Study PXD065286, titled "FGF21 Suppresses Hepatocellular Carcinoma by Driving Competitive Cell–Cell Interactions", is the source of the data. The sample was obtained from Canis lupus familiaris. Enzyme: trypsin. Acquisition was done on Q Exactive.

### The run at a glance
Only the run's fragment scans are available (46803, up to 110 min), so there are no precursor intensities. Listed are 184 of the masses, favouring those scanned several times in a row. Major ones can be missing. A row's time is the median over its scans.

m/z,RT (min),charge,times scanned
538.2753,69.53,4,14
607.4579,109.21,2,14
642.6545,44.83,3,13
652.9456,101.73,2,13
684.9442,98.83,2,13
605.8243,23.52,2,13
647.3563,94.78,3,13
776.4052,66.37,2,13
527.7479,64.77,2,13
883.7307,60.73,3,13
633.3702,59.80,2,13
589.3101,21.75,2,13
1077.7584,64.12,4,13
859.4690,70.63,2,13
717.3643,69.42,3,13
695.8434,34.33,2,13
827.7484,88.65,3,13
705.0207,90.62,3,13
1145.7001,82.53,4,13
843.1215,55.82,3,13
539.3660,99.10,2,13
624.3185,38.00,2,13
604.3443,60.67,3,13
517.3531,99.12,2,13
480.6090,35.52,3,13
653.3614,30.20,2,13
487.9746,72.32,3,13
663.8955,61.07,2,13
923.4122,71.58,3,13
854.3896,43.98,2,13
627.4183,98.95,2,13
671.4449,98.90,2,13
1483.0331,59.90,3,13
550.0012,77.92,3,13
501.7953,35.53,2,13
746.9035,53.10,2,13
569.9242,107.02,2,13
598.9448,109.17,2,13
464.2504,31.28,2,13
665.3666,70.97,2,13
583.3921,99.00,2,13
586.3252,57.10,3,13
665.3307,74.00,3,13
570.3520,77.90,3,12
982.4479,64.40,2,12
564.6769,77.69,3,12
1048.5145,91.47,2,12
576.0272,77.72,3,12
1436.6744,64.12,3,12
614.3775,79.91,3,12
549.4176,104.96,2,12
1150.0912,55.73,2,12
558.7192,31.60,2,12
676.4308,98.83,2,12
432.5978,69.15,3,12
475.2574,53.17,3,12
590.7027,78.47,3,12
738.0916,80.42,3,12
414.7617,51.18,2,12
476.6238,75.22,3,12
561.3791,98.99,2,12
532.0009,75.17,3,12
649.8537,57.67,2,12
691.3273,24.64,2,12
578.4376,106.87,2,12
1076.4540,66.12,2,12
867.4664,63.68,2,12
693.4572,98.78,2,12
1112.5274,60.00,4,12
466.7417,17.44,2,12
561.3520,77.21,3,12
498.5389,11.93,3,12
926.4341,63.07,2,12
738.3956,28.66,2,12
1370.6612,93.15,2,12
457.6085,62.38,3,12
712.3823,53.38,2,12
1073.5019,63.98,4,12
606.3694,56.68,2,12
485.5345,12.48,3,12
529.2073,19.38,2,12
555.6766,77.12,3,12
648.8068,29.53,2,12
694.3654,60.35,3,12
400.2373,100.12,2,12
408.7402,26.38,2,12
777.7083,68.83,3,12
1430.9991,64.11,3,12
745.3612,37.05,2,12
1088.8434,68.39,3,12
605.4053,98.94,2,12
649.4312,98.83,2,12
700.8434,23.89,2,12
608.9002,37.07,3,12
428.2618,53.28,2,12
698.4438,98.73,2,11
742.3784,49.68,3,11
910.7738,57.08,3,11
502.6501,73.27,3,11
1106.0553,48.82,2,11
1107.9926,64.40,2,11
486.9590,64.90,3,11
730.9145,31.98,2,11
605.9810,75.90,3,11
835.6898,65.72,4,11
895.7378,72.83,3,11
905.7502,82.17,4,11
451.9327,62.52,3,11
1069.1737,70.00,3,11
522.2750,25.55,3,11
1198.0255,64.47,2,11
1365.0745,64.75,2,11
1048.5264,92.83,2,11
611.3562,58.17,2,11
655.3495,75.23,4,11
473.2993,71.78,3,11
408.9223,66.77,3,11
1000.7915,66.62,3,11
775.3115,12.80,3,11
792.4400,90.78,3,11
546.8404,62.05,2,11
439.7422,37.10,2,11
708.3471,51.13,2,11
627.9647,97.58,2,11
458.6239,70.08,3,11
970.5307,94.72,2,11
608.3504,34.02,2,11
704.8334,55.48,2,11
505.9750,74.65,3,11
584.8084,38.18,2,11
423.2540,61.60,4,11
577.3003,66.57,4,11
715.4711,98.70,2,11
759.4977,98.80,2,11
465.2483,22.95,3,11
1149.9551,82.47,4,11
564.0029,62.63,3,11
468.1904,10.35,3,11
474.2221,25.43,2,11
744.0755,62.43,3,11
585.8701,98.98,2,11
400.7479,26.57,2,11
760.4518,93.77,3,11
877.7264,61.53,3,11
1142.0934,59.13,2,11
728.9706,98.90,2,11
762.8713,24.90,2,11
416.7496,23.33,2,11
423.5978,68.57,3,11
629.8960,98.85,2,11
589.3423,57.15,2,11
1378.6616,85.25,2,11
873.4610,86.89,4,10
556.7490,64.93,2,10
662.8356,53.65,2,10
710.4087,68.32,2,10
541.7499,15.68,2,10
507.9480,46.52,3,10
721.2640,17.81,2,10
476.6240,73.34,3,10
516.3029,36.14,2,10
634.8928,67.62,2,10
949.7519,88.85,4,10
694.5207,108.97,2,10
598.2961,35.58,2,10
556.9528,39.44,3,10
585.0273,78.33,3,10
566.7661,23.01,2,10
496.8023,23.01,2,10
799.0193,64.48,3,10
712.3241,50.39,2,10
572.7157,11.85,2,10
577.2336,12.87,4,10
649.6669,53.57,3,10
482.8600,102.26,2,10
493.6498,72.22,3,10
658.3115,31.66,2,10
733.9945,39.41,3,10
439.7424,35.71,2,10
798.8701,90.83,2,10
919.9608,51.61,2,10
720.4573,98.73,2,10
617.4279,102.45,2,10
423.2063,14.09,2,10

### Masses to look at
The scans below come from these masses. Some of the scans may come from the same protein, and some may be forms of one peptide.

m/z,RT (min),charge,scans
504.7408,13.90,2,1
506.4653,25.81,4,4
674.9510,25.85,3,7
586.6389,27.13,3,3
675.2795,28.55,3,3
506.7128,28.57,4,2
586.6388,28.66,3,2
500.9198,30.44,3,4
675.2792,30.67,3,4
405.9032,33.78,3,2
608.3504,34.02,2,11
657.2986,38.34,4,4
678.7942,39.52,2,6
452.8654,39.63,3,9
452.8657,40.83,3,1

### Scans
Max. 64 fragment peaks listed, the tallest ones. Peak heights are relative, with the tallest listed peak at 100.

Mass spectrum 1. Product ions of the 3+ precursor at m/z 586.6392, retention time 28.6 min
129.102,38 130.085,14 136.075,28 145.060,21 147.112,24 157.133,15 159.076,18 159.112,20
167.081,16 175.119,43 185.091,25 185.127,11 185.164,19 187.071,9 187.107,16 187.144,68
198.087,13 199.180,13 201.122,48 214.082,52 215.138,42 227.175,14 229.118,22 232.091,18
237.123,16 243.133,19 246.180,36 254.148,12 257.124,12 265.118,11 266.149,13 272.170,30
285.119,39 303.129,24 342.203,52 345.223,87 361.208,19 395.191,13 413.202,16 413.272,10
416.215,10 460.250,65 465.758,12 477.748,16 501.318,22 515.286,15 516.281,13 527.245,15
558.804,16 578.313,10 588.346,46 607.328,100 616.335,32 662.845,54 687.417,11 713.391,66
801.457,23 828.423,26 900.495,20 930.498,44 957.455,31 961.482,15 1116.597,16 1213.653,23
Suggested sequence: SGSALEPSVENVKN(+0.98)GIR
How sure: high
Source protein: Protein phosphatase 1B (PPM1B, A0A8C0N3R5)
Interpreted peaks:
  175.119 y1
  345.223 y3
  460.250 y4
  588.346 y5
  687.417 y6
  801.457 y7
  930.498 y8
  465.758 y8 2+
  515.286 y9 2+
  1116.597 y10
  558.804 y10 2+
  1213.653 y11
  607.328 y11 2+
  145.060 b2
  232.091 b3
  303.129 b4
  416.215 b5
  957.455 b10
  662.845 y12-H2O 2+
  214.082 b3-H2O
  285.119 b4-H2O
  527.245 b6-H2O
  157.133 internal AL-CO
  159.076 internal SA
  159.112 internal SV-CO
  167.081 internal PS-H2O
  185.091 internal PS
  185.127 internal AL
  187.107 internal SV
  201.122 internal VE-CO
  215.138 internal LE-CO
  229.118 internal VE
  243.133 internal LE
  413.202 internal EPSV

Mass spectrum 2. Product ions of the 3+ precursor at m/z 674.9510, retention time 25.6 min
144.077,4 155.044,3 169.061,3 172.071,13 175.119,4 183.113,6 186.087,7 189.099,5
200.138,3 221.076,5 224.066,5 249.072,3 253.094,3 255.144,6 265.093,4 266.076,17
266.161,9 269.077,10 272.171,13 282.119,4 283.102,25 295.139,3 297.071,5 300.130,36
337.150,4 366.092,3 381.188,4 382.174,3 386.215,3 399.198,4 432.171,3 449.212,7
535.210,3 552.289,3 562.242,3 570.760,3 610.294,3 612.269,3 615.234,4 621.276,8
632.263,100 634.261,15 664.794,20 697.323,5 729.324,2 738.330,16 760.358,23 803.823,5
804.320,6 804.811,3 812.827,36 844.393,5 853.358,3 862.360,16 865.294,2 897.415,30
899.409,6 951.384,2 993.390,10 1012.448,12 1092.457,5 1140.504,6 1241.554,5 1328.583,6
Suggested sequence: NGQVC[+45.9877]FSTQDHKPC[+45.9877]NPR
How sure: fairly high
Source protein: Protein phosphatase 1B (PPM1B, A0A8C0N3R5)
Interpreted peaks:
  175.119 y1
  272.171 y2
  386.215 y3
  535.210 y4
  632.263 y5
  760.358 y6
  897.415 y7
  449.212 y7 2+
  1012.448 y8
  1140.504 y9
  570.760 y9 2+
  1241.554 y10
  621.276 y10 2+
  1328.583 y11
  664.794 y11 2+
  738.330 y12 2+
  812.827 y13 2+
  862.360 y14 2+
  172.071 b2
  300.130 b3
  399.198 b4
  255.144 y2-NH3
  615.234 y5-NH3
  562.242 y9-NH3 2+
  612.269 y10-H2O 2+
  729.324 y12-H2O 2+
  803.823 y13-H2O 2+
  804.320 y13-NH3 2+
  853.358 y14-H2O 2+
  155.044 b2-NH3
  282.119 b3-H2O
  283.102 b3-NH3
  381.188 b4-H2O
  382.174 b4-NH3
  993.390 b9-H2O
  144.077 a2
  186.087 internal GQ
  221.076 internal VC[+45.9877]-CO
  249.072 internal VC[+45.9877]
  253.094 internal DH
  266.161 internal HK
  269.077 internal C[+45.9877]F-CO
  297.071 internal C[+45.9877]F
  432.171 internal STQD

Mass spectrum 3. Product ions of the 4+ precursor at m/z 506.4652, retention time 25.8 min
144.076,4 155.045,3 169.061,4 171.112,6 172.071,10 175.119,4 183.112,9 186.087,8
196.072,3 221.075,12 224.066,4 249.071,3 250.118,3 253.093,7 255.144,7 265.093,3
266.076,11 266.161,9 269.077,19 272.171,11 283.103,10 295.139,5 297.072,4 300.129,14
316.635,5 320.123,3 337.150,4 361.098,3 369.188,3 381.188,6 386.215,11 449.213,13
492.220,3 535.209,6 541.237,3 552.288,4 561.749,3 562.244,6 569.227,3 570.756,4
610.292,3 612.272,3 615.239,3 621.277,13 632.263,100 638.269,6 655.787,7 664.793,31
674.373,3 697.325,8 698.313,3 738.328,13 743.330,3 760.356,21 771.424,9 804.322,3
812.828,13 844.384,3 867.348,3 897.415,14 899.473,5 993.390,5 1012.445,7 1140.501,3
The same neutral mass as scan 2, at another charge and at about the same time. Recurring here: that scan's y7 2+, y8, y9, y9 2+, y10 2+, y11 2+, y12 2+ and y13 2+.
Suggested sequence: NGQVC[+45.9877]FSTQDHKPC[+45.9877]NPR
How sure: fairly high
Source protein: Protein phosphatase 1B (PPM1B, A0A8C0N3R5)
Interpreted peaks:
  175.119 y1
  272.171 y2
  386.215 y3
  535.209 y4
  632.263 y5
  316.635 y5 2+
  760.356 y6
  897.415 y7
  449.213 y7 2+
  1012.445 y8
  1140.501 y9
  570.756 y9 2+
  621.277 y10 2+
  664.793 y11 2+
  738.328 y12 2+
  812.828 y13 2+
  172.071 b2
  300.129 b3
  255.144 y2-NH3
  369.188 y3-NH3
  615.239 y5-NH3
  743.330 y6-NH3
  561.749 y9-H2O 2+
  562.244 y9-NH3 2+
  612.272 y10-H2O 2+
  655.787 y11-H2O 2+
  155.045 b2-NH3
  283.103 b3-NH3
  381.188 b4-H2O
  993.390 b9-H2O
  144.076 a2
  186.087 internal GQ
  221.075 internal VC[+45.9877]-CO
  249.071 internal VC[+45.9877]
  253.093 internal DH
  266.161 internal HK
  269.077 internal C[+45.9877]F-CO
  297.072 internal C[+45.9877]F
  361.098 internal PC[+45.9877]N

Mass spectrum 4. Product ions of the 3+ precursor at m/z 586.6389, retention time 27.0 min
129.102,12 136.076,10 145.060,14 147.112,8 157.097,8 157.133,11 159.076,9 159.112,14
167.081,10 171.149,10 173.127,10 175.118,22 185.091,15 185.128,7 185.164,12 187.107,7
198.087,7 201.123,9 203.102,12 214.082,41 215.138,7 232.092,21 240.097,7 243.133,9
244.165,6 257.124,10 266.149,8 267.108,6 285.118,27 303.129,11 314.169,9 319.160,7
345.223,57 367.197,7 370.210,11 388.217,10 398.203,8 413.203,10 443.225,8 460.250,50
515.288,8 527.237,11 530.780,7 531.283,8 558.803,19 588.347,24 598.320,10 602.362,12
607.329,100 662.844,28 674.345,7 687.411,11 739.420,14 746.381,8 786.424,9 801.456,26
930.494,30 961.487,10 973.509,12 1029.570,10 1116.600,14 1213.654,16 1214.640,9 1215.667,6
Same precursor as scan 1, but 2 min earlier. Shared peaks include scan 1's y6, y7, y8, y9 2+, y10, y10 2+, y11 and y11 2+.
Suggested sequence: SGSALEPSVENVKN(+0.98)GIR
How sure: high
Source protein: Protein phosphatase 1B (PPM1B, A0A8C0N3R5)
Interpreted peaks:
  175.118 y1
  345.223 y3
  460.250 y4
  588.347 y5
  687.411 y6
  801.456 y7
  930.494 y8
  1029.570 y9
  515.288 y9 2+
  1116.600 y10
  558.803 y10 2+
  1213.654 y11
  607.329 y11 2+
  145.060 b2
  232.092 b3
  303.129 b4
  443.225 y4-NH3
  598.320 y11-H2O 2+
  662.844 y12-H2O 2+
  214.082 b3-H2O
  285.118 b4-H2O
  398.203 b5-H2O
  157.097 internal PS-CO
  157.133 internal AL-CO
  159.076 internal SA
  159.112 internal SV-CO
  167.081 internal PS-H2O
  185.091 internal PS
  185.128 internal AL
  187.107 internal SV
  215.138 internal LE-CO
  243.133 internal LE
  314.169 internal ALE
  413.203 internal EPSV

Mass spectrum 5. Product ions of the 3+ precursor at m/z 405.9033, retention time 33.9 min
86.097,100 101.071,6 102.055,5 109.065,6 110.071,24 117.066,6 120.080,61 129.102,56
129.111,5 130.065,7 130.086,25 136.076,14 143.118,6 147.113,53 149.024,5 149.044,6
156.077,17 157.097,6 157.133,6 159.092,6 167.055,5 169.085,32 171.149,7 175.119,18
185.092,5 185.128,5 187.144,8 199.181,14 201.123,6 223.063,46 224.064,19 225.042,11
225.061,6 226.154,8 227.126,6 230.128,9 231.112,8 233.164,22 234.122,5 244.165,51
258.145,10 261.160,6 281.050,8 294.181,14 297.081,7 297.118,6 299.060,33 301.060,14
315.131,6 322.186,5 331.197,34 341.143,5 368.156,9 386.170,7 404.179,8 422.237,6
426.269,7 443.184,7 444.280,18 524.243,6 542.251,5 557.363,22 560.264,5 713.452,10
Suggested sequence: SGSTAVGVLISPK
How sure: high
Source protein: Protein phosphatase 1B (PPM1B, A0A8C0N3R5)
Interpreted peaks:
  147.113 y1
  244.165 y2
  331.197 y3
  444.280 y4
  557.363 y5
  713.452 y7
  404.179 b5
  560.264 b7
  129.102 y1-H2O
  130.086 y1-NH3
  226.154 y2-H2O
  157.097 y3-H2O 2+
  426.269 y4-H2O
  315.131 b4-H2O
  386.170 b5-H2O
  542.251 b7-H2O
  117.066 a2
  86.097 imm(L/I)

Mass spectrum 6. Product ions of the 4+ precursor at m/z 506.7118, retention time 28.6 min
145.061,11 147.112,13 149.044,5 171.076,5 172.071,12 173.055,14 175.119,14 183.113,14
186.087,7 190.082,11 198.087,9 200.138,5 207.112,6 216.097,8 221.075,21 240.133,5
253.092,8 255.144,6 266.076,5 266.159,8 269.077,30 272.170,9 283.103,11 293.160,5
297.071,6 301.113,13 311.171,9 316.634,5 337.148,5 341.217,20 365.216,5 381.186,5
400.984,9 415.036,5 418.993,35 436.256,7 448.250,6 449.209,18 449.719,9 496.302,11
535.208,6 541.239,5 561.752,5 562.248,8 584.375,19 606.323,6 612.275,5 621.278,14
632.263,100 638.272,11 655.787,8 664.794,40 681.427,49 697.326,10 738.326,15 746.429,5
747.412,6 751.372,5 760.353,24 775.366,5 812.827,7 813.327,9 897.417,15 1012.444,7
Against scan 3, this peptide measures about 0.99 Da heavier. The peaks in common include that scan's y6, y7, y7 2+, y8, y10 2+, y11 2+, y12 2+ and y13 2+. Moved by the same mass: that scan's b2 to 173.055, b3 to 301.113.
Suggested sequence: N[+0.9840]GQVC[+45.9877]FSTQDHKPC[+45.9877]NPR
How sure: medium
Alternatives: NGQ[+0.9840]VC[+45.9877]FSTQDHKPC[+45.9877]NPR, very low
Source protein: Protein phosphatase 1B (PPM1B, A0A8C0N3R5)
Interpreted peaks for the leading candidate:
  175.119 y1
  272.170 y2
  535.208 y4
  632.263 y5
  316.634 y5 2+
  760.353 y6
  897.417 y7
  449.209 y7 2+
  1012.444 y8
  621.278 y10 2+
  664.794 y11 2+
  738.326 y12 2+
  812.827 y13 2+
  173.055 b2
  301.113 b3
  255.144 y2-NH3
  561.752 y9-H2O 2+
  562.248 y9-NH3 2+
  612.275 y10-H2O 2+
  655.787 y11-H2O 2+
  283.103 b3-H2O
  145.061 a2
  186.087 internal GQ
  253.092 internal DH
  266.159 internal HK
  269.077 internal C[+45.9877]F-CO
  297.071 internal C[+45.9877]F
  381.186 internal DHK
  813.327 y13 2+ iso1

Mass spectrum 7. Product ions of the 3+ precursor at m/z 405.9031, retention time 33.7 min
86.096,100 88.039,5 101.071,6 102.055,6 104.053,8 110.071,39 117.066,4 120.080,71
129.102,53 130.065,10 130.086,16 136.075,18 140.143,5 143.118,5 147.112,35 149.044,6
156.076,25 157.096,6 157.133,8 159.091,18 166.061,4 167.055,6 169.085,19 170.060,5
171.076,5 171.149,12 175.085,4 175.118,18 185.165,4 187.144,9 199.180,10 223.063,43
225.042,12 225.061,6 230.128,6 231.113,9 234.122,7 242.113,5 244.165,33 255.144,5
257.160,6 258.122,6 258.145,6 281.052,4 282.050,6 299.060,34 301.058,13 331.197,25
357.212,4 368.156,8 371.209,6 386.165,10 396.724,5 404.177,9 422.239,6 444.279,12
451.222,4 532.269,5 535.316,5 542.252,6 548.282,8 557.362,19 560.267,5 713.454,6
The same precursor as scan 5 and at about the same time. The peaks in common include scan 5's b5, b7, y1, y2, y3, y4, y5 and y7.
Suggested sequence: SGSTAVGVLISPK
How sure: high
Source protein: Protein phosphatase 1B (PPM1B, A0A8C0N3R5)
Interpreted peaks:
  147.112 y1
  244.165 y2
  331.197 y3
  444.279 y4
  557.362 y5
  713.454 y7
  404.177 b5
  560.267 b7
  129.102 y1-H2O
  130.086 y1-NH3
  157.096 y3-H2O 2+
  386.165 b5-H2O
  542.252 b7-H2O
  117.066 a2
  532.269 a7
  86.096 imm(L/I)

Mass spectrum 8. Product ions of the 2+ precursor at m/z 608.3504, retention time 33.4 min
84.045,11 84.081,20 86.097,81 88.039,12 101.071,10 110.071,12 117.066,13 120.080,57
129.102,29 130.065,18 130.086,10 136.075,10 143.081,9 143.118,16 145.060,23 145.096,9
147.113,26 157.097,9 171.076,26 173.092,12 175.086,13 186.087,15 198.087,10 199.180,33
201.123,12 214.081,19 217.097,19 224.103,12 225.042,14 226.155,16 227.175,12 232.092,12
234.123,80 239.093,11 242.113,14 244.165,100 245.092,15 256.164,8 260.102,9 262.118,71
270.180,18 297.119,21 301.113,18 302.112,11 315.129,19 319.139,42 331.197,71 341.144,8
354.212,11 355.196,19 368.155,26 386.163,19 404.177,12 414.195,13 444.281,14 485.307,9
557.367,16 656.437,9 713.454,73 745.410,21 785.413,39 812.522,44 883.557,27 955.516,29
Same neutral mass as scan 7, in a different charge state and at about the same time. Recurring here: scan 7's b5, y1, y2, y3, y4, y5 and y7.
Suggested sequence: SGSTAVGVLISPK
How sure: high
Source protein: Protein phosphatase 1B (PPM1B, A0A8C0N3R5)
Interpreted peaks:
  147.113 y1
  244.165 y2
  331.197 y3
  444.281 y4
  557.367 y5
  656.437 y6
  713.454 y7
  812.522 y8
  883.557 y9
  145.060 b2
  232.092 b3
  404.177 b5
  129.102 y1-H2O
  130.086 y1-NH3
  226.155 y2-H2O
  214.081 b3-H2O
  315.129 b4-H2O
  386.163 b5-H2O
  117.066 a2
  256.164 internal VGV
  270.180 internal GVL
  84.081 imm(K-NH3)
  86.097 imm(L/I)
Likely interfering peptide: NFGIGQDIQPK [z=2] - b2 262.118, b3 319.139, y4 485.307, y7 785.413, y9 955.516

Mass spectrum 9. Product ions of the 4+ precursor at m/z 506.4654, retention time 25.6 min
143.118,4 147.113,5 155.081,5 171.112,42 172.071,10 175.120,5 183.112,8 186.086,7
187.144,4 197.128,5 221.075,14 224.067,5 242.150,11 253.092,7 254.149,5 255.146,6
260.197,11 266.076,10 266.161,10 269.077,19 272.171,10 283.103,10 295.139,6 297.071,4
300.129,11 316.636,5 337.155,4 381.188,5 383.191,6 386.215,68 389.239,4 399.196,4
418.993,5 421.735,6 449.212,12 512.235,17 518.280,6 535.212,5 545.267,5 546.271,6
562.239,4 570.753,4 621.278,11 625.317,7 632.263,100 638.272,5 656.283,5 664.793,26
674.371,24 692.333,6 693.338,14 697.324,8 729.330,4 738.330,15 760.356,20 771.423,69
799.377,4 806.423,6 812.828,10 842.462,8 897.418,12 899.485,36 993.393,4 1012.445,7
Same precursor as scan 3 and at about the same time. Shared peaks include that scan's y7, y7 2+, y8, y9 2+, y10 2+, y11 2+, y12 2+ and y13 2+.
Suggested sequence: NGQVC[+45.9877]FSTQDHKPC[+45.9877]NPR
How sure: fairly high
Source protein: Protein phosphatase 1B (PPM1B, A0A8C0N3R5)
Interpreted peaks:
  175.120 y1
  272.171 y2
  386.215 y3
  535.212 y4
  632.263 y5
  316.636 y5 2+
  760.356 y6
  897.418 y7
  449.212 y7 2+
  1012.445 y8
  570.753 y9 2+
  621.278 y10 2+
  664.793 y11 2+
  738.330 y12 2+
  812.828 y13 2+
  172.071 b2
  300.129 b3
  399.196 b4
  255.146 y2-NH3
  562.239 y9-NH3 2+
  656.283 y11-NH3 2+
  729.330 y12-H2O 2+
  283.103 b3-NH3
  381.188 b4-H2O
  993.393 b9-H2O
  186.086 internal GQ
  253.092 internal DH
  266.161 internal HK
  269.077 internal C[+45.9877]F-CO
  297.071 internal C[+45.9877]F
Likely interfering peptide: IGAPGVEEIK [z=2] - y1 147.113, b2 171.112, b3 242.150, y2 260.197, y3 389.239, y4 518.280, y6 674.371, y7 771.423, y8 842.462, y9 899.485

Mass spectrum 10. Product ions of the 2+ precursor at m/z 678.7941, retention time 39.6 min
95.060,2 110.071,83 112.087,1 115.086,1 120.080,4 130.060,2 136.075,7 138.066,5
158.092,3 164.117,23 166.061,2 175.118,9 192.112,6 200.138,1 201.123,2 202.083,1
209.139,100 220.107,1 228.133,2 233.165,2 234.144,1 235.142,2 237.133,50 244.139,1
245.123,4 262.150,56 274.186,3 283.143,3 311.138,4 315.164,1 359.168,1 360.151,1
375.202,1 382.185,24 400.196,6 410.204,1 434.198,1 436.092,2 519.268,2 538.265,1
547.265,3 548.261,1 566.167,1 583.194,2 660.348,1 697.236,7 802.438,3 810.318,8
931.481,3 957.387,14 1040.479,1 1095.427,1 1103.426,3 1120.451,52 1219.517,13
Suggested sequence: HVYFINC[+45.9877]GDSR
How sure: fairly high
Source protein: Protein phosphatase 1B (PPM1B, A0A8C0N3R5)
Interpreted peaks:
  175.118 y1
  262.150 y2
  434.198 y4
  583.194 y5
  697.236 y6
  810.318 y7
  957.387 y8
  1120.451 y9
  1219.517 y10
  237.133 b2
  400.196 b3
  547.265 b4
  660.348 b5
  1095.427 b9
  158.092 y1-NH3
  244.139 y2-H2O
  245.123 y2-NH3
  359.168 y3-H2O
  360.151 y3-NH3
  566.167 y5-NH3
  1103.426 y9-NH3
  382.185 b3-H2O
  209.139 a2
  519.268 a4
  200.138 internal IN-CO
  228.133 internal IN
  283.143 internal YF-CO
  311.138 internal YF
  375.202 internal FIN
  410.204 internal VYF
  436.092 internal NC[+45.9877]GD
  538.265 internal YFIN
  110.071 imm(H)
  112.087 imm(R-NH3)
  120.080 imm(F)
  136.075 imm(Y)

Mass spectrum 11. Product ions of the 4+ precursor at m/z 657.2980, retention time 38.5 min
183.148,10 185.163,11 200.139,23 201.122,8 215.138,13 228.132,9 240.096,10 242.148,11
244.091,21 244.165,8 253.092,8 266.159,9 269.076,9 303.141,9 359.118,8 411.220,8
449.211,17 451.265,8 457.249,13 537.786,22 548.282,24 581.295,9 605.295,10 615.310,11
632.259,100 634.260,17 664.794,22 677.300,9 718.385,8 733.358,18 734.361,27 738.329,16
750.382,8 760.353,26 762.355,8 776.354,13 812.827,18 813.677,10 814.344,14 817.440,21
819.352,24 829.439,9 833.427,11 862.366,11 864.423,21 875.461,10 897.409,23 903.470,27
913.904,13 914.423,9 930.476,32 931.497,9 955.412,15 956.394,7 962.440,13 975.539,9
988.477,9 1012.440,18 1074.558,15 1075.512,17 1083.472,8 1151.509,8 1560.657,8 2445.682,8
Relative to scan 9, the neutral mass is about 603.33 Da heavier. The peaks in common include scan 9's y5, y6, y7, y7 2+, y8, y11 2+, y12 2+ and y13 2+. Moved by the same mass: that scan's b3 to 903.470 (b8 here).
Suggested sequence: AVLYRN[+0.9840]GQVC[+45.9877]FSTQDHKPC[+45.9877]NPR
How sure: fairly high
Source protein: Protein phosphatase 1B (PPM1B, A0A8C0N3R5)
Interpreted peaks:
  632.259 y5
  760.353 y6
  897.409 y7
  449.211 y7 2+
  1012.440 y8
  664.794 y11 2+
  738.329 y12 2+
  812.827 y13 2+
  862.366 y14 2+
  819.352 y20 3+
  718.385 b6
  903.470 b8
  548.282 internal LYRN[+0.9840]

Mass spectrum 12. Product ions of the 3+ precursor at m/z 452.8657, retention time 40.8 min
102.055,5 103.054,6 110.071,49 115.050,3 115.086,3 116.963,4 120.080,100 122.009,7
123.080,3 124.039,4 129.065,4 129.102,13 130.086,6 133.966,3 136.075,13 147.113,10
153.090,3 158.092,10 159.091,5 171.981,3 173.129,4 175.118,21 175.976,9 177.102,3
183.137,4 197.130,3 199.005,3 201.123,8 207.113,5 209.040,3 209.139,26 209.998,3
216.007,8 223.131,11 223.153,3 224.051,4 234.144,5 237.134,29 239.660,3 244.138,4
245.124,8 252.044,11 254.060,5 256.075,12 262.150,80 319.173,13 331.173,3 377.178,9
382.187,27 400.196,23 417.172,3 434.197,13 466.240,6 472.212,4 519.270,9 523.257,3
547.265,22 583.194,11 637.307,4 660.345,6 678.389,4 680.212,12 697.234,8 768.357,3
Same neutral mass as scan 10, at another charge. The peaks in common include that scan's b3, b4, b5, y1, y2, y4, y5 and y6.
Suggested sequence: HVYFINC[+45.9877]GDSR
How sure: fairly high
Source protein: Protein phosphatase 1B (PPM1B, A0A8C0N3R5)
Interpreted peaks:
  175.118 y1
  262.150 y2
  377.178 y3
  434.197 y4
  583.194 y5
  697.234 y6
  237.134 b2
  400.196 b3
  547.265 b4
  660.345 b5
  158.092 y1-NH3
  244.138 y2-H2O
  245.124 y2-NH3
  417.172 y4-NH3
  680.212 y6-NH3
  382.187 b3-H2O
  209.139 a2
  519.270 a4
  110.071 imm(H)
  120.080 imm(F)
  136.075 imm(Y)

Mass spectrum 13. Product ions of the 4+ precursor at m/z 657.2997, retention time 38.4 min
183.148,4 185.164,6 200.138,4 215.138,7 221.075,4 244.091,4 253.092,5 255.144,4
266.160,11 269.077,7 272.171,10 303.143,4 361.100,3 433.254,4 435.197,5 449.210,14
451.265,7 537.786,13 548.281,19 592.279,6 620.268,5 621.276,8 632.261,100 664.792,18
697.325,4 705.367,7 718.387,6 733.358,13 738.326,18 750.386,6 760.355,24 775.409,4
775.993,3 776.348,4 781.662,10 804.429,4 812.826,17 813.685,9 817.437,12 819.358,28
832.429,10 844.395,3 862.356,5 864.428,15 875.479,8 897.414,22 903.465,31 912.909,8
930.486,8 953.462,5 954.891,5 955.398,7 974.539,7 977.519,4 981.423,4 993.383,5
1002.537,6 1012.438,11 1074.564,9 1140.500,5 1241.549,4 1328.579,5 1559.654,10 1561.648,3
Same precursor as scan 11 and at about the same time. Recurring here: that scan's y7, y7 2+, y8, y11 2+, y12 2+, y13 2+, y14 2+ and y20 3+.
Suggested sequence: AVLYRN[+0.9840]GQVC[+45.9877]FSTQDHKPC[+45.9877]NPR
How sure: fairly high
Source protein: Protein phosphatase 1B (PPM1B, A0A8C0N3R5)
Interpreted peaks:
  272.171 y2
  632.261 y5
  760.355 y6
  897.414 y7
  449.210 y7 2+
  1012.438 y8
  1140.500 y9
  1241.549 y10
  621.276 y10 2+
  1328.579 y11
  664.792 y11 2+
  738.326 y12 2+
  812.826 y13 2+
  862.356 y14 2+
  954.891 y16 2+
  781.662 y19 3+
  819.358 y20 3+
  718.387 b6
  775.409 b7
  903.465 b8
  1002.537 b9
  255.144 y2-NH3
  974.539 a9
  244.091 internal QD
  253.092 internal DH
  266.160 internal HK
  361.100 internal PC[+45.9877]N
  433.254 internal LYR
  435.197 internal YRN[+0.9840]
  548.281 internal LYRN[+0.9840]
  955.398 y16 2+ iso1

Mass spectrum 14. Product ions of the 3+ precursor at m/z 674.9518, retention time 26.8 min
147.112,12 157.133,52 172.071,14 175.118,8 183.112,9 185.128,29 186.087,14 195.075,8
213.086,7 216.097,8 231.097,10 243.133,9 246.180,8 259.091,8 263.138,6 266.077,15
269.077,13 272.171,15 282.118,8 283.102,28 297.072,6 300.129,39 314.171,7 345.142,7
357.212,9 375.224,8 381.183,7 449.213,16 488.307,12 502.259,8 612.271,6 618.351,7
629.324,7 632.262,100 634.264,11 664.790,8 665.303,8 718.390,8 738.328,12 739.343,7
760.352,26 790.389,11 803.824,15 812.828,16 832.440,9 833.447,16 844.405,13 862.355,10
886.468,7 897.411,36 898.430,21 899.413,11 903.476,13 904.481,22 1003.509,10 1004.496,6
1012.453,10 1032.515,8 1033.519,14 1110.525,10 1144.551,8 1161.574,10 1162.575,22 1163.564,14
The same neutral mass as scan 9, in a different charge state. Recurring here: that scan's y5, y6, y7, y7 2+, y8, y11 2+, y12 2+ and y13 2+.
Suggested sequence: NGQVC[+45.9877]FSTQDHKPC[+45.9877]NPR
How sure: fairly high
Source protein: Protein phosphatase 1B (PPM1B, A0A8C0N3R5)
Interpreted peaks:
  175.118 y1
  272.171 y2
  632.262 y5
  760.352 y6
  897.411 y7
  449.213 y7 2+
  1012.453 y8
  664.790 y11 2+
  738.328 y12 2+
  812.828 y13 2+
  862.355 y14 2+
  172.071 b2
  300.129 b3
  612.271 y10-H2O 2+
  803.824 y13-H2O 2+
  282.118 b3-H2O
  283.102 b3-NH3
  381.183 b4-H2O
  186.087 internal GQ
  269.077 internal C[+45.9877]F-CO
  297.072 internal C[+45.9877]F
  345.142 internal TQD

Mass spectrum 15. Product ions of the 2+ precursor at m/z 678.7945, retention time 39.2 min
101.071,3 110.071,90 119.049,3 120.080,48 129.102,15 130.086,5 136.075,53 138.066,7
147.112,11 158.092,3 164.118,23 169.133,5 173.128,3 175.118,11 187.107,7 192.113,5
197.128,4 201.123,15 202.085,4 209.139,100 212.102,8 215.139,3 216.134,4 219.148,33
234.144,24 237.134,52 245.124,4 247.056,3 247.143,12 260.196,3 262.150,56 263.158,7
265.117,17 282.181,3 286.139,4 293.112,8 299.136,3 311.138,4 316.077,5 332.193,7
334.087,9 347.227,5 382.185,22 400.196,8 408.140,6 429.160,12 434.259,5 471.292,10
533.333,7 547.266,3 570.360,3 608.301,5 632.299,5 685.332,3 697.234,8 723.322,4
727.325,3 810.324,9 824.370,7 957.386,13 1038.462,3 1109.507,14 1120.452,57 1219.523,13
Same precursor as scan 10 and at about the same time. The peaks in common include that scan's b4, y1, y2, y6, y7, y8, y9 and y10.
Suggested sequence: HVYFINC[+45.9877]GDSR
How sure: fairly high
Source protein: Protein phosphatase 1B (PPM1B, A0A8C0N3R5)
Interpreted peaks:
  175.118 y1
  262.150 y2
  697.234 y6
  810.324 y7
  957.386 y8
  1120.452 y9
  1219.523 y10
  237.134 b2
  400.196 b3
  547.266 b4
  158.092 y1-NH3
  245.124 y2-NH3
  382.185 b3-H2O
  209.139 a2
  311.138 internal YF
  110.071 imm(H)
  120.080 imm(F)
  136.075 imm(Y)

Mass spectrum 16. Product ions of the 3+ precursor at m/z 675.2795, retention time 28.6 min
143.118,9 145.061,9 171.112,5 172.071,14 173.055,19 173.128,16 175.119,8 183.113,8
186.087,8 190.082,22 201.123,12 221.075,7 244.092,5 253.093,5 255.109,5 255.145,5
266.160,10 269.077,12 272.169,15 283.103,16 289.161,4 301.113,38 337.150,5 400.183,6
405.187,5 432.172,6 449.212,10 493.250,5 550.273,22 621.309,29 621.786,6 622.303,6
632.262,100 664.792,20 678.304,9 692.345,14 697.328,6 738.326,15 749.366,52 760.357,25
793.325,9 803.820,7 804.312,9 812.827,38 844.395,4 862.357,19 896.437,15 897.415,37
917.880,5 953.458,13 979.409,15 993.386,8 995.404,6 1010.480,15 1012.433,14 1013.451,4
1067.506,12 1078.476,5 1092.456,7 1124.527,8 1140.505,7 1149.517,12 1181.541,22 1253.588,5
Against scan 14, this peptide measures about 0.98 Da heavier. Recurring here: that scan's y6, y7, y7 2+, y8, y11 2+, y12 2+, y13 2+ and y14 2+. Shifted by that mass: that scan's b2 to 173.055, b3 to 301.113.
Suggested sequence: N[+0.9840]GQVC[+45.9877]FSTQDHKPC[+45.9877]NPR
How sure: medium
Alternatives: NGQ[+0.9840]VC[+45.9877]FSTQDHKPC[+45.9877]NPR, very low
Source protein: Protein phosphatase 1B (PPM1B, A0A8C0N3R5)
Interpreted peaks for the leading candidate:
  175.119 y1
  272.169 y2
  632.262 y5
  760.357 y6
  897.415 y7
  449.212 y7 2+
  1012.433 y8
  1140.505 y9
  664.792 y11 2+
  738.326 y12 2+
  812.827 y13 2+
  862.357 y14 2+
  173.055 b2
  301.113 b3
  400.183 b4
  255.145 y2-NH3
  995.404 y8-NH3
  803.820 y13-H2O 2+
  804.312 y13-NH3 2+
  917.880 y15-NH3 2+
  283.103 b3-H2O
  145.061 a2
  186.087 internal GQ
  244.092 internal QD
  253.093 internal DH
  266.160 internal HK
  432.172 internal STQD

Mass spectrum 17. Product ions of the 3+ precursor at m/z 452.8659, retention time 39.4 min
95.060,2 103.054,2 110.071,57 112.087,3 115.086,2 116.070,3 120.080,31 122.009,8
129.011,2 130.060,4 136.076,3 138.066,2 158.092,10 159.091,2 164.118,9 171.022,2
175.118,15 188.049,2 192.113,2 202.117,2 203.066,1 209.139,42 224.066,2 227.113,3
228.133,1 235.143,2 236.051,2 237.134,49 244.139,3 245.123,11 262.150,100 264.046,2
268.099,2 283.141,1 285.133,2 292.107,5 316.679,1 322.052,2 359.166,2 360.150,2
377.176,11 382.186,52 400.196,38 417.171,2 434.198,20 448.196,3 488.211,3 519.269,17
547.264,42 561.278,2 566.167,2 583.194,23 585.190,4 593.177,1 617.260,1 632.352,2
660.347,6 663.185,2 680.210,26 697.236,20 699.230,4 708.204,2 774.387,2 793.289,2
The same precursor as scan 12. Shared peaks include scan 12's b4, b5, y1, y2, y3, y4, y5 and y6.
Suggested sequence: HVYFINC[+45.9877]GDSR
How sure: fairly high
Source protein: Protein phosphatase 1B (PPM1B, A0A8C0N3R5)
Interpreted peaks:
  175.118 y1
  262.150 y2
  377.176 y3
  434.198 y4
  583.194 y5
  697.236 y6
  237.134 b2
  400.196 b3
  547.264 b4
  660.347 b5
  774.387 b6
  158.092 y1-NH3
  244.139 y2-H2O
  245.123 y2-NH3
  359.166 y3-H2O
  360.150 y3-NH3
  417.171 y4-NH3
  566.167 y5-NH3
  680.210 y6-NH3
  793.289 y7-NH3
  382.186 b3-H2O
  209.139 a2
  519.269 a4
  632.352 a5
  203.066 internal DS
  228.133 internal IN
  236.051 internal NC[+45.9877]-CO
  264.046 internal NC[+45.9877]
  322.052 internal C[+45.9877]GD
  110.071 imm(H)
  112.087 imm(R-NH3)
  120.080 imm(F)
  136.076 imm(Y)

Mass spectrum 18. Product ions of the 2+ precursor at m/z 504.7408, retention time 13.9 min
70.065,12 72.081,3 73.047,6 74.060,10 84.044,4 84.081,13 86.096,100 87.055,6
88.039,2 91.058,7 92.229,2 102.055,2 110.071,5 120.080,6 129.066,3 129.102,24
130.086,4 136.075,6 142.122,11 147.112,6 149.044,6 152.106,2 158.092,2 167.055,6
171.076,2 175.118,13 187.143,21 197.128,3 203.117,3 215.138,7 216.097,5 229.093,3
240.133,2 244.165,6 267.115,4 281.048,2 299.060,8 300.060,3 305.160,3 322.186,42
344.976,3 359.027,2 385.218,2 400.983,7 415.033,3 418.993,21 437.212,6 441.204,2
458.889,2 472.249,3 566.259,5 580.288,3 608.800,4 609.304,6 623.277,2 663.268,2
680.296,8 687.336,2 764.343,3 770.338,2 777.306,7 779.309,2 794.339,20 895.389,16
Suggested sequence: ITNNEDFR
How sure: high
Source protein: Protein phosphatase 1B (PPM1B, A0A8C0N3R5)
Interpreted peaks:
  175.118 y1
  322.186 y2
  437.212 y3
  566.259 y4
  680.296 y5
  794.339 y6
  895.389 y7
  215.138 b2
  158.092 y1-NH3
  305.160 y2-NH3
  663.268 y5-NH3
  777.306 y6-NH3
  197.128 b2-H2O
  187.143 a2
  216.097 internal TN
  229.093 internal NN
  74.060 imm(T)
  84.044 imm(E-H2O)
  86.096 imm(L/I)
  87.055 imm(N)
  88.039 imm(D)
  102.055 imm(E)
  120.080 imm(F)

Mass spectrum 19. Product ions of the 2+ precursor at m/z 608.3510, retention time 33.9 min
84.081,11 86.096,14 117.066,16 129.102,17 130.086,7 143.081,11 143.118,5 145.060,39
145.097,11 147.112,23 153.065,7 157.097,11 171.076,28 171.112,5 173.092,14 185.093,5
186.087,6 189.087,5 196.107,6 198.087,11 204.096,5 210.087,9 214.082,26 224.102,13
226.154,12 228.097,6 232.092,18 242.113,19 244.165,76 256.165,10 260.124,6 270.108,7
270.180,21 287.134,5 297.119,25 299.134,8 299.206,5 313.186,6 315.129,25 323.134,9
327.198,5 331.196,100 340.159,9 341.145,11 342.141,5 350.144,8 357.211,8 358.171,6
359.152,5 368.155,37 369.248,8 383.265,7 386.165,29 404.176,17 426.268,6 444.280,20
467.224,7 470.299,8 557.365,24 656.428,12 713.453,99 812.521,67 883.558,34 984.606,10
Same neutral mass as scan 7, at another charge and at about the same time. Shared peaks include scan 7's b5, y1, y2, y3, y4, y5 and y7.
Suggested sequence: SGSTAVGVLISPK
How sure: high
Source protein: Protein phosphatase 1B (PPM1B, A0A8C0N3R5)
Interpreted peaks:
  147.112 y1
  244.165 y2
  331.196 y3
  444.280 y4
  557.365 y5
  656.428 y6
  713.453 y7
  812.521 y8
  883.558 y9
  984.606 y10
  145.060 b2
  232.092 b3
  404.176 b5
  129.102 y1-H2O
  130.086 y1-NH3
  226.154 y2-H2O
  313.186 y3-H2O
  426.268 y4-H2O
  214.082 b3-H2O
  315.129 b4-H2O
  386.165 b5-H2O
  117.066 a2
  204.096 a3
  143.118 internal AV-CO
  145.097 internal TA-CO
  157.097 internal VG
  171.076 internal ST-H2O
  171.112 internal AV
  173.092 internal TA
  185.093 internal SP
  189.087 internal ST
  242.113 internal STA-H2O
  256.165 internal VGV
  260.124 internal STA
  270.180 internal GVL
  369.248 internal VGVL
  383.265 internal GVLI
  84.081 imm(K-NH3)
  86.096 imm(L/I)

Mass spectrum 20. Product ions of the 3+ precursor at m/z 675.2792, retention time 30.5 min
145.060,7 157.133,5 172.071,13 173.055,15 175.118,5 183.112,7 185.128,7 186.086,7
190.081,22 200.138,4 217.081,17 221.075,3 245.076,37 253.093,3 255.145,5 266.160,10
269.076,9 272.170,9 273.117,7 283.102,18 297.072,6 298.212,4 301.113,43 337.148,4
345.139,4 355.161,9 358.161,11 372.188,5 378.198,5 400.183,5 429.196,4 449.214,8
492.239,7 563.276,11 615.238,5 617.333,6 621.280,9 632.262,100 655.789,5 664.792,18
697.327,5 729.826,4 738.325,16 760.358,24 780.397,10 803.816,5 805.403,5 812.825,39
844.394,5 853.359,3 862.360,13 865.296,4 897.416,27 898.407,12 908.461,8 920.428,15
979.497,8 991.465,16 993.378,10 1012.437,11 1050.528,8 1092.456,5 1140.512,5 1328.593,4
Against scan 14, the neutral mass is about 0.98 Da heavier. Shared peaks include scan 14's y6, y7, y7 2+, y8, y11 2+, y12 2+, y13 2+ and y14 2+. Shifted by that mass: that scan's b2 to 173.055, b3 to 301.113.
Suggested sequence: N[+0.9840]GQVC[+45.9877]FSTQDHKPC[+45.9877]NPR
How sure: medium
Alternatives: NGQ[+0.9840]VC[+45.9877]FSTQDHKPC[+45.9877]NPR, very low
Source protein: Protein phosphatase 1B (PPM1B, A0A8C0N3R5)
Interpreted peaks for the leading candidate:
  175.118 y1
  272.170 y2
  632.262 y5
  760.358 y6
  897.416 y7
  449.214 y7 2+
  1012.437 y8
  1140.512 y9
  621.280 y10 2+
  1328.593 y11
  664.792 y11 2+
  738.325 y12 2+
  812.825 y13 2+
  862.360 y14 2+
  173.055 b2
  301.113 b3
  400.183 b4
  255.145 y2-NH3
  615.238 y5-NH3
  655.789 y11-H2O 2+
  803.816 y13-H2O 2+
  853.359 y14-H2O 2+
  283.102 b3-H2O
  145.060 a2
  273.117 a3
  372.188 a4
  186.086 internal GQ
  253.093 internal DH
  266.160 internal HK
  269.076 internal C[+45.9877]F-CO
  297.072 internal C[+45.9877]F
  345.139 internal TQD

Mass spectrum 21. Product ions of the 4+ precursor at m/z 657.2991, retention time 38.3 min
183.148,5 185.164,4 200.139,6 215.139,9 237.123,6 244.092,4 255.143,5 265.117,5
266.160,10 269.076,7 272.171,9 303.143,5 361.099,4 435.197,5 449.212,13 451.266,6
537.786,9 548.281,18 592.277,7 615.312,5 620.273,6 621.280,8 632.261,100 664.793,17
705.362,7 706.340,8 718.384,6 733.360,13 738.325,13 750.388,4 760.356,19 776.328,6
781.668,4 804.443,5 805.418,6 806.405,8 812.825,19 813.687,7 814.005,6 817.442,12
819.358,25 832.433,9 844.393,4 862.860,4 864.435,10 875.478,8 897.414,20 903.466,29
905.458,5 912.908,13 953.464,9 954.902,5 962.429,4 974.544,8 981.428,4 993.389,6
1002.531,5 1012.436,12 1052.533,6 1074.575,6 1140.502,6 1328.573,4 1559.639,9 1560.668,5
Same precursor as scan 13 and at about the same time. The peaks in common include that scan's y10 2+, y11, y11 2+, y12 2+, y13 2+, y16 2+, y19 3+ and y20 3+.
Suggested sequence: AVLYRN[+0.9840]GQVC[+45.9877]FSTQDHKPC[+45.9877]NPR
How sure: fairly high
Source protein: Protein phosphatase 1B (PPM1B, A0A8C0N3R5)
Interpreted peaks:
  272.171 y2
  632.261 y5
  760.356 y6
  897.414 y7
  449.212 y7 2+
  1012.436 y8
  1140.502 y9
  621.280 y10 2+
  1328.573 y11
  664.793 y11 2+
  738.325 y12 2+
  812.825 y13 2+
  954.902 y16 2+
  781.668 y19 3+
  819.358 y20 3+
  718.384 b6
  903.466 b8
  1002.531 b9
  255.143 y2-NH3
  974.544 a9
  244.092 internal QD
  266.160 internal HK
  361.099 internal PC[+45.9877]N
  435.197 internal YRN[+0.9840]
  548.281 internal LYRN[+0.9840]

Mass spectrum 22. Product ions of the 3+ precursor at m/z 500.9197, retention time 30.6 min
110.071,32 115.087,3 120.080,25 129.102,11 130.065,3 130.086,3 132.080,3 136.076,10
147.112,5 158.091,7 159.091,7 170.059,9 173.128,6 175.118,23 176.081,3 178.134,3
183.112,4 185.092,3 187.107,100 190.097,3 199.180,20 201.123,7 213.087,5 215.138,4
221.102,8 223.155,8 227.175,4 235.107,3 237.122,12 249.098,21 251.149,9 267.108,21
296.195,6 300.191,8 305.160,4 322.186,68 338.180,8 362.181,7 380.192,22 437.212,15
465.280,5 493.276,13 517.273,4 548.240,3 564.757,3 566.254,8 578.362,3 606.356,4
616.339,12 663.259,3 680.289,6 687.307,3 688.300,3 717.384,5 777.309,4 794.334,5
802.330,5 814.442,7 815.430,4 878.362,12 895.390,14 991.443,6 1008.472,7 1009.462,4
Compared with scan 18, this peptide measures about 492.27 Da heavier. Recurring here: scan 18's y1, y2, y3, y4, y6 and y7.
Suggested sequence: LLEHITNNEDFR
How sure: high
Source protein: Protein phosphatase 1B (PPM1B, A0A8C0N3R5)
Interpreted peaks:
  175.118 y1
  322.186 y2
  437.212 y3
  566.254 y4
  794.334 y6
  895.390 y7
  1008.472 y8
  227.175 b2
  493.276 b4
  606.356 b5
  158.091 y1-NH3
  305.160 y2-NH3
  548.240 y4-H2O
  777.309 y6-NH3
  878.362 y7-NH3
  991.443 y8-NH3
  564.757 y9-NH3 2+
  199.180 a2
  465.280 a4
  578.362 a5
  215.138 internal IT
  223.155 internal HI-CO
  249.098 internal EH-H2O
  251.149 internal HI
  267.108 internal EH
  362.181 internal LEH-H2O
  380.192 internal LEH
  110.071 imm(H)
  120.080 imm(F)

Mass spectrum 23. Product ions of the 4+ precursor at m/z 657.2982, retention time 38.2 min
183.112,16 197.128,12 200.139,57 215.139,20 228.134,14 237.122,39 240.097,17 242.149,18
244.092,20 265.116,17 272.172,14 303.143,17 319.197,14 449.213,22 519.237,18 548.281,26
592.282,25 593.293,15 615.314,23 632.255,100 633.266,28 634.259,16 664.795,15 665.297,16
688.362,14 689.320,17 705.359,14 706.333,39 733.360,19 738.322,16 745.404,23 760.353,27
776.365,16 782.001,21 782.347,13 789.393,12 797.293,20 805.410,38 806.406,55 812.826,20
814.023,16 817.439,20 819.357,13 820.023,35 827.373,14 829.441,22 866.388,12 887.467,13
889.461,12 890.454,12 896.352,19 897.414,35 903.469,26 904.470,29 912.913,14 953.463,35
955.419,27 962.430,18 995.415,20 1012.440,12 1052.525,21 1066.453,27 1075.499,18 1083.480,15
Same precursor as scan 11 and at about the same time. Recurring here: that scan's y6, y7, y7 2+, y8, y11 2+, y12 2+, y13 2+ and y20 3+.
Suggested sequence: AVLYRN[+0.9840]GQVC[+45.9877]FSTQDHKPC[+45.9877]NPR
How sure: medium
Source protein: Protein phosphatase 1B (PPM1B, A0A8C0N3R5), if the peptide is right
Interpreted peaks:
  272.172 y2
  632.255 y5
  760.353 y6
  897.414 y7
  449.213 y7 2+
  1012.440 y8
  664.795 y11 2+
  738.322 y12 2+
  812.826 y13 2+
  819.357 y20 3+
  903.469 b8
  995.415 y8-NH3
  548.281 internal LYRN[+0.9840]
  665.297 y11 2+ iso1
  904.470 b8 iso1

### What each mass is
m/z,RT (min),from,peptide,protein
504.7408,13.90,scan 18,ITNNEDFR,PPM1B
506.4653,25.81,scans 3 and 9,NGQVC[+45.9877]FSTQDHKPC[+45.9877]NPR,PPM1B
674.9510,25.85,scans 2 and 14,NGQVC[+45.9877]FSTQDHKPC[+45.9877]NPR,PPM1B
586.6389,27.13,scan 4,SGSALEPSVENVKN(+0.98)GIR,PPM1B
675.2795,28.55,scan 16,N[+0.9840]GQVC[+45.9877]FSTQDHKPC[+45.9877]NPR (site uncertain),PPM1B
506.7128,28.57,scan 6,N[+0.9840]GQVC[+45.9877]FSTQDHKPC[+45.9877]NPR (site uncertain),PPM1B
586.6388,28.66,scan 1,SGSALEPSVENVKN(+0.98)GIR,PPM1B
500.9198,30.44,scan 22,LLEHITNNEDFR,PPM1B
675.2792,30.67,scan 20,N[+0.9840]GQVC[+45.9877]FSTQDHKPC[+45.9877]NPR (site uncertain),PPM1B
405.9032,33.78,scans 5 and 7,SGSTAVGVLISPK,PPM1B
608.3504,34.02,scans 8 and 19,SGSTAVGVLISPK,PPM1B
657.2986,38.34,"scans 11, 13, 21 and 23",AVLYRN[+0.9840]GQVC[+45.9877]FSTQDHKPC[+45.9877]NPR,PPM1B
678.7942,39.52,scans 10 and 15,HVYFINC[+45.9877]GDSR,PPM1B
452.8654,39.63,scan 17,HVYFINC[+45.9877]GDSR,PPM1B
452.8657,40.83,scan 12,HVYFINC[+45.9877]GDSR,PPM1B

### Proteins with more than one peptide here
- Scans 1, 2, 3, 4, 5, 6, 7, 8, 9, 10, 11, 12, 13, 14, 15, 16, 17, 18, 19, 20, 21 and 22: 7 peptides of Protein phosphatase 1B (PPM1B, A0A8C0N3R5). These scans cover residues 75-86, 91-107 and 130-175 of its 479 residues. Scan 23 may belong here too.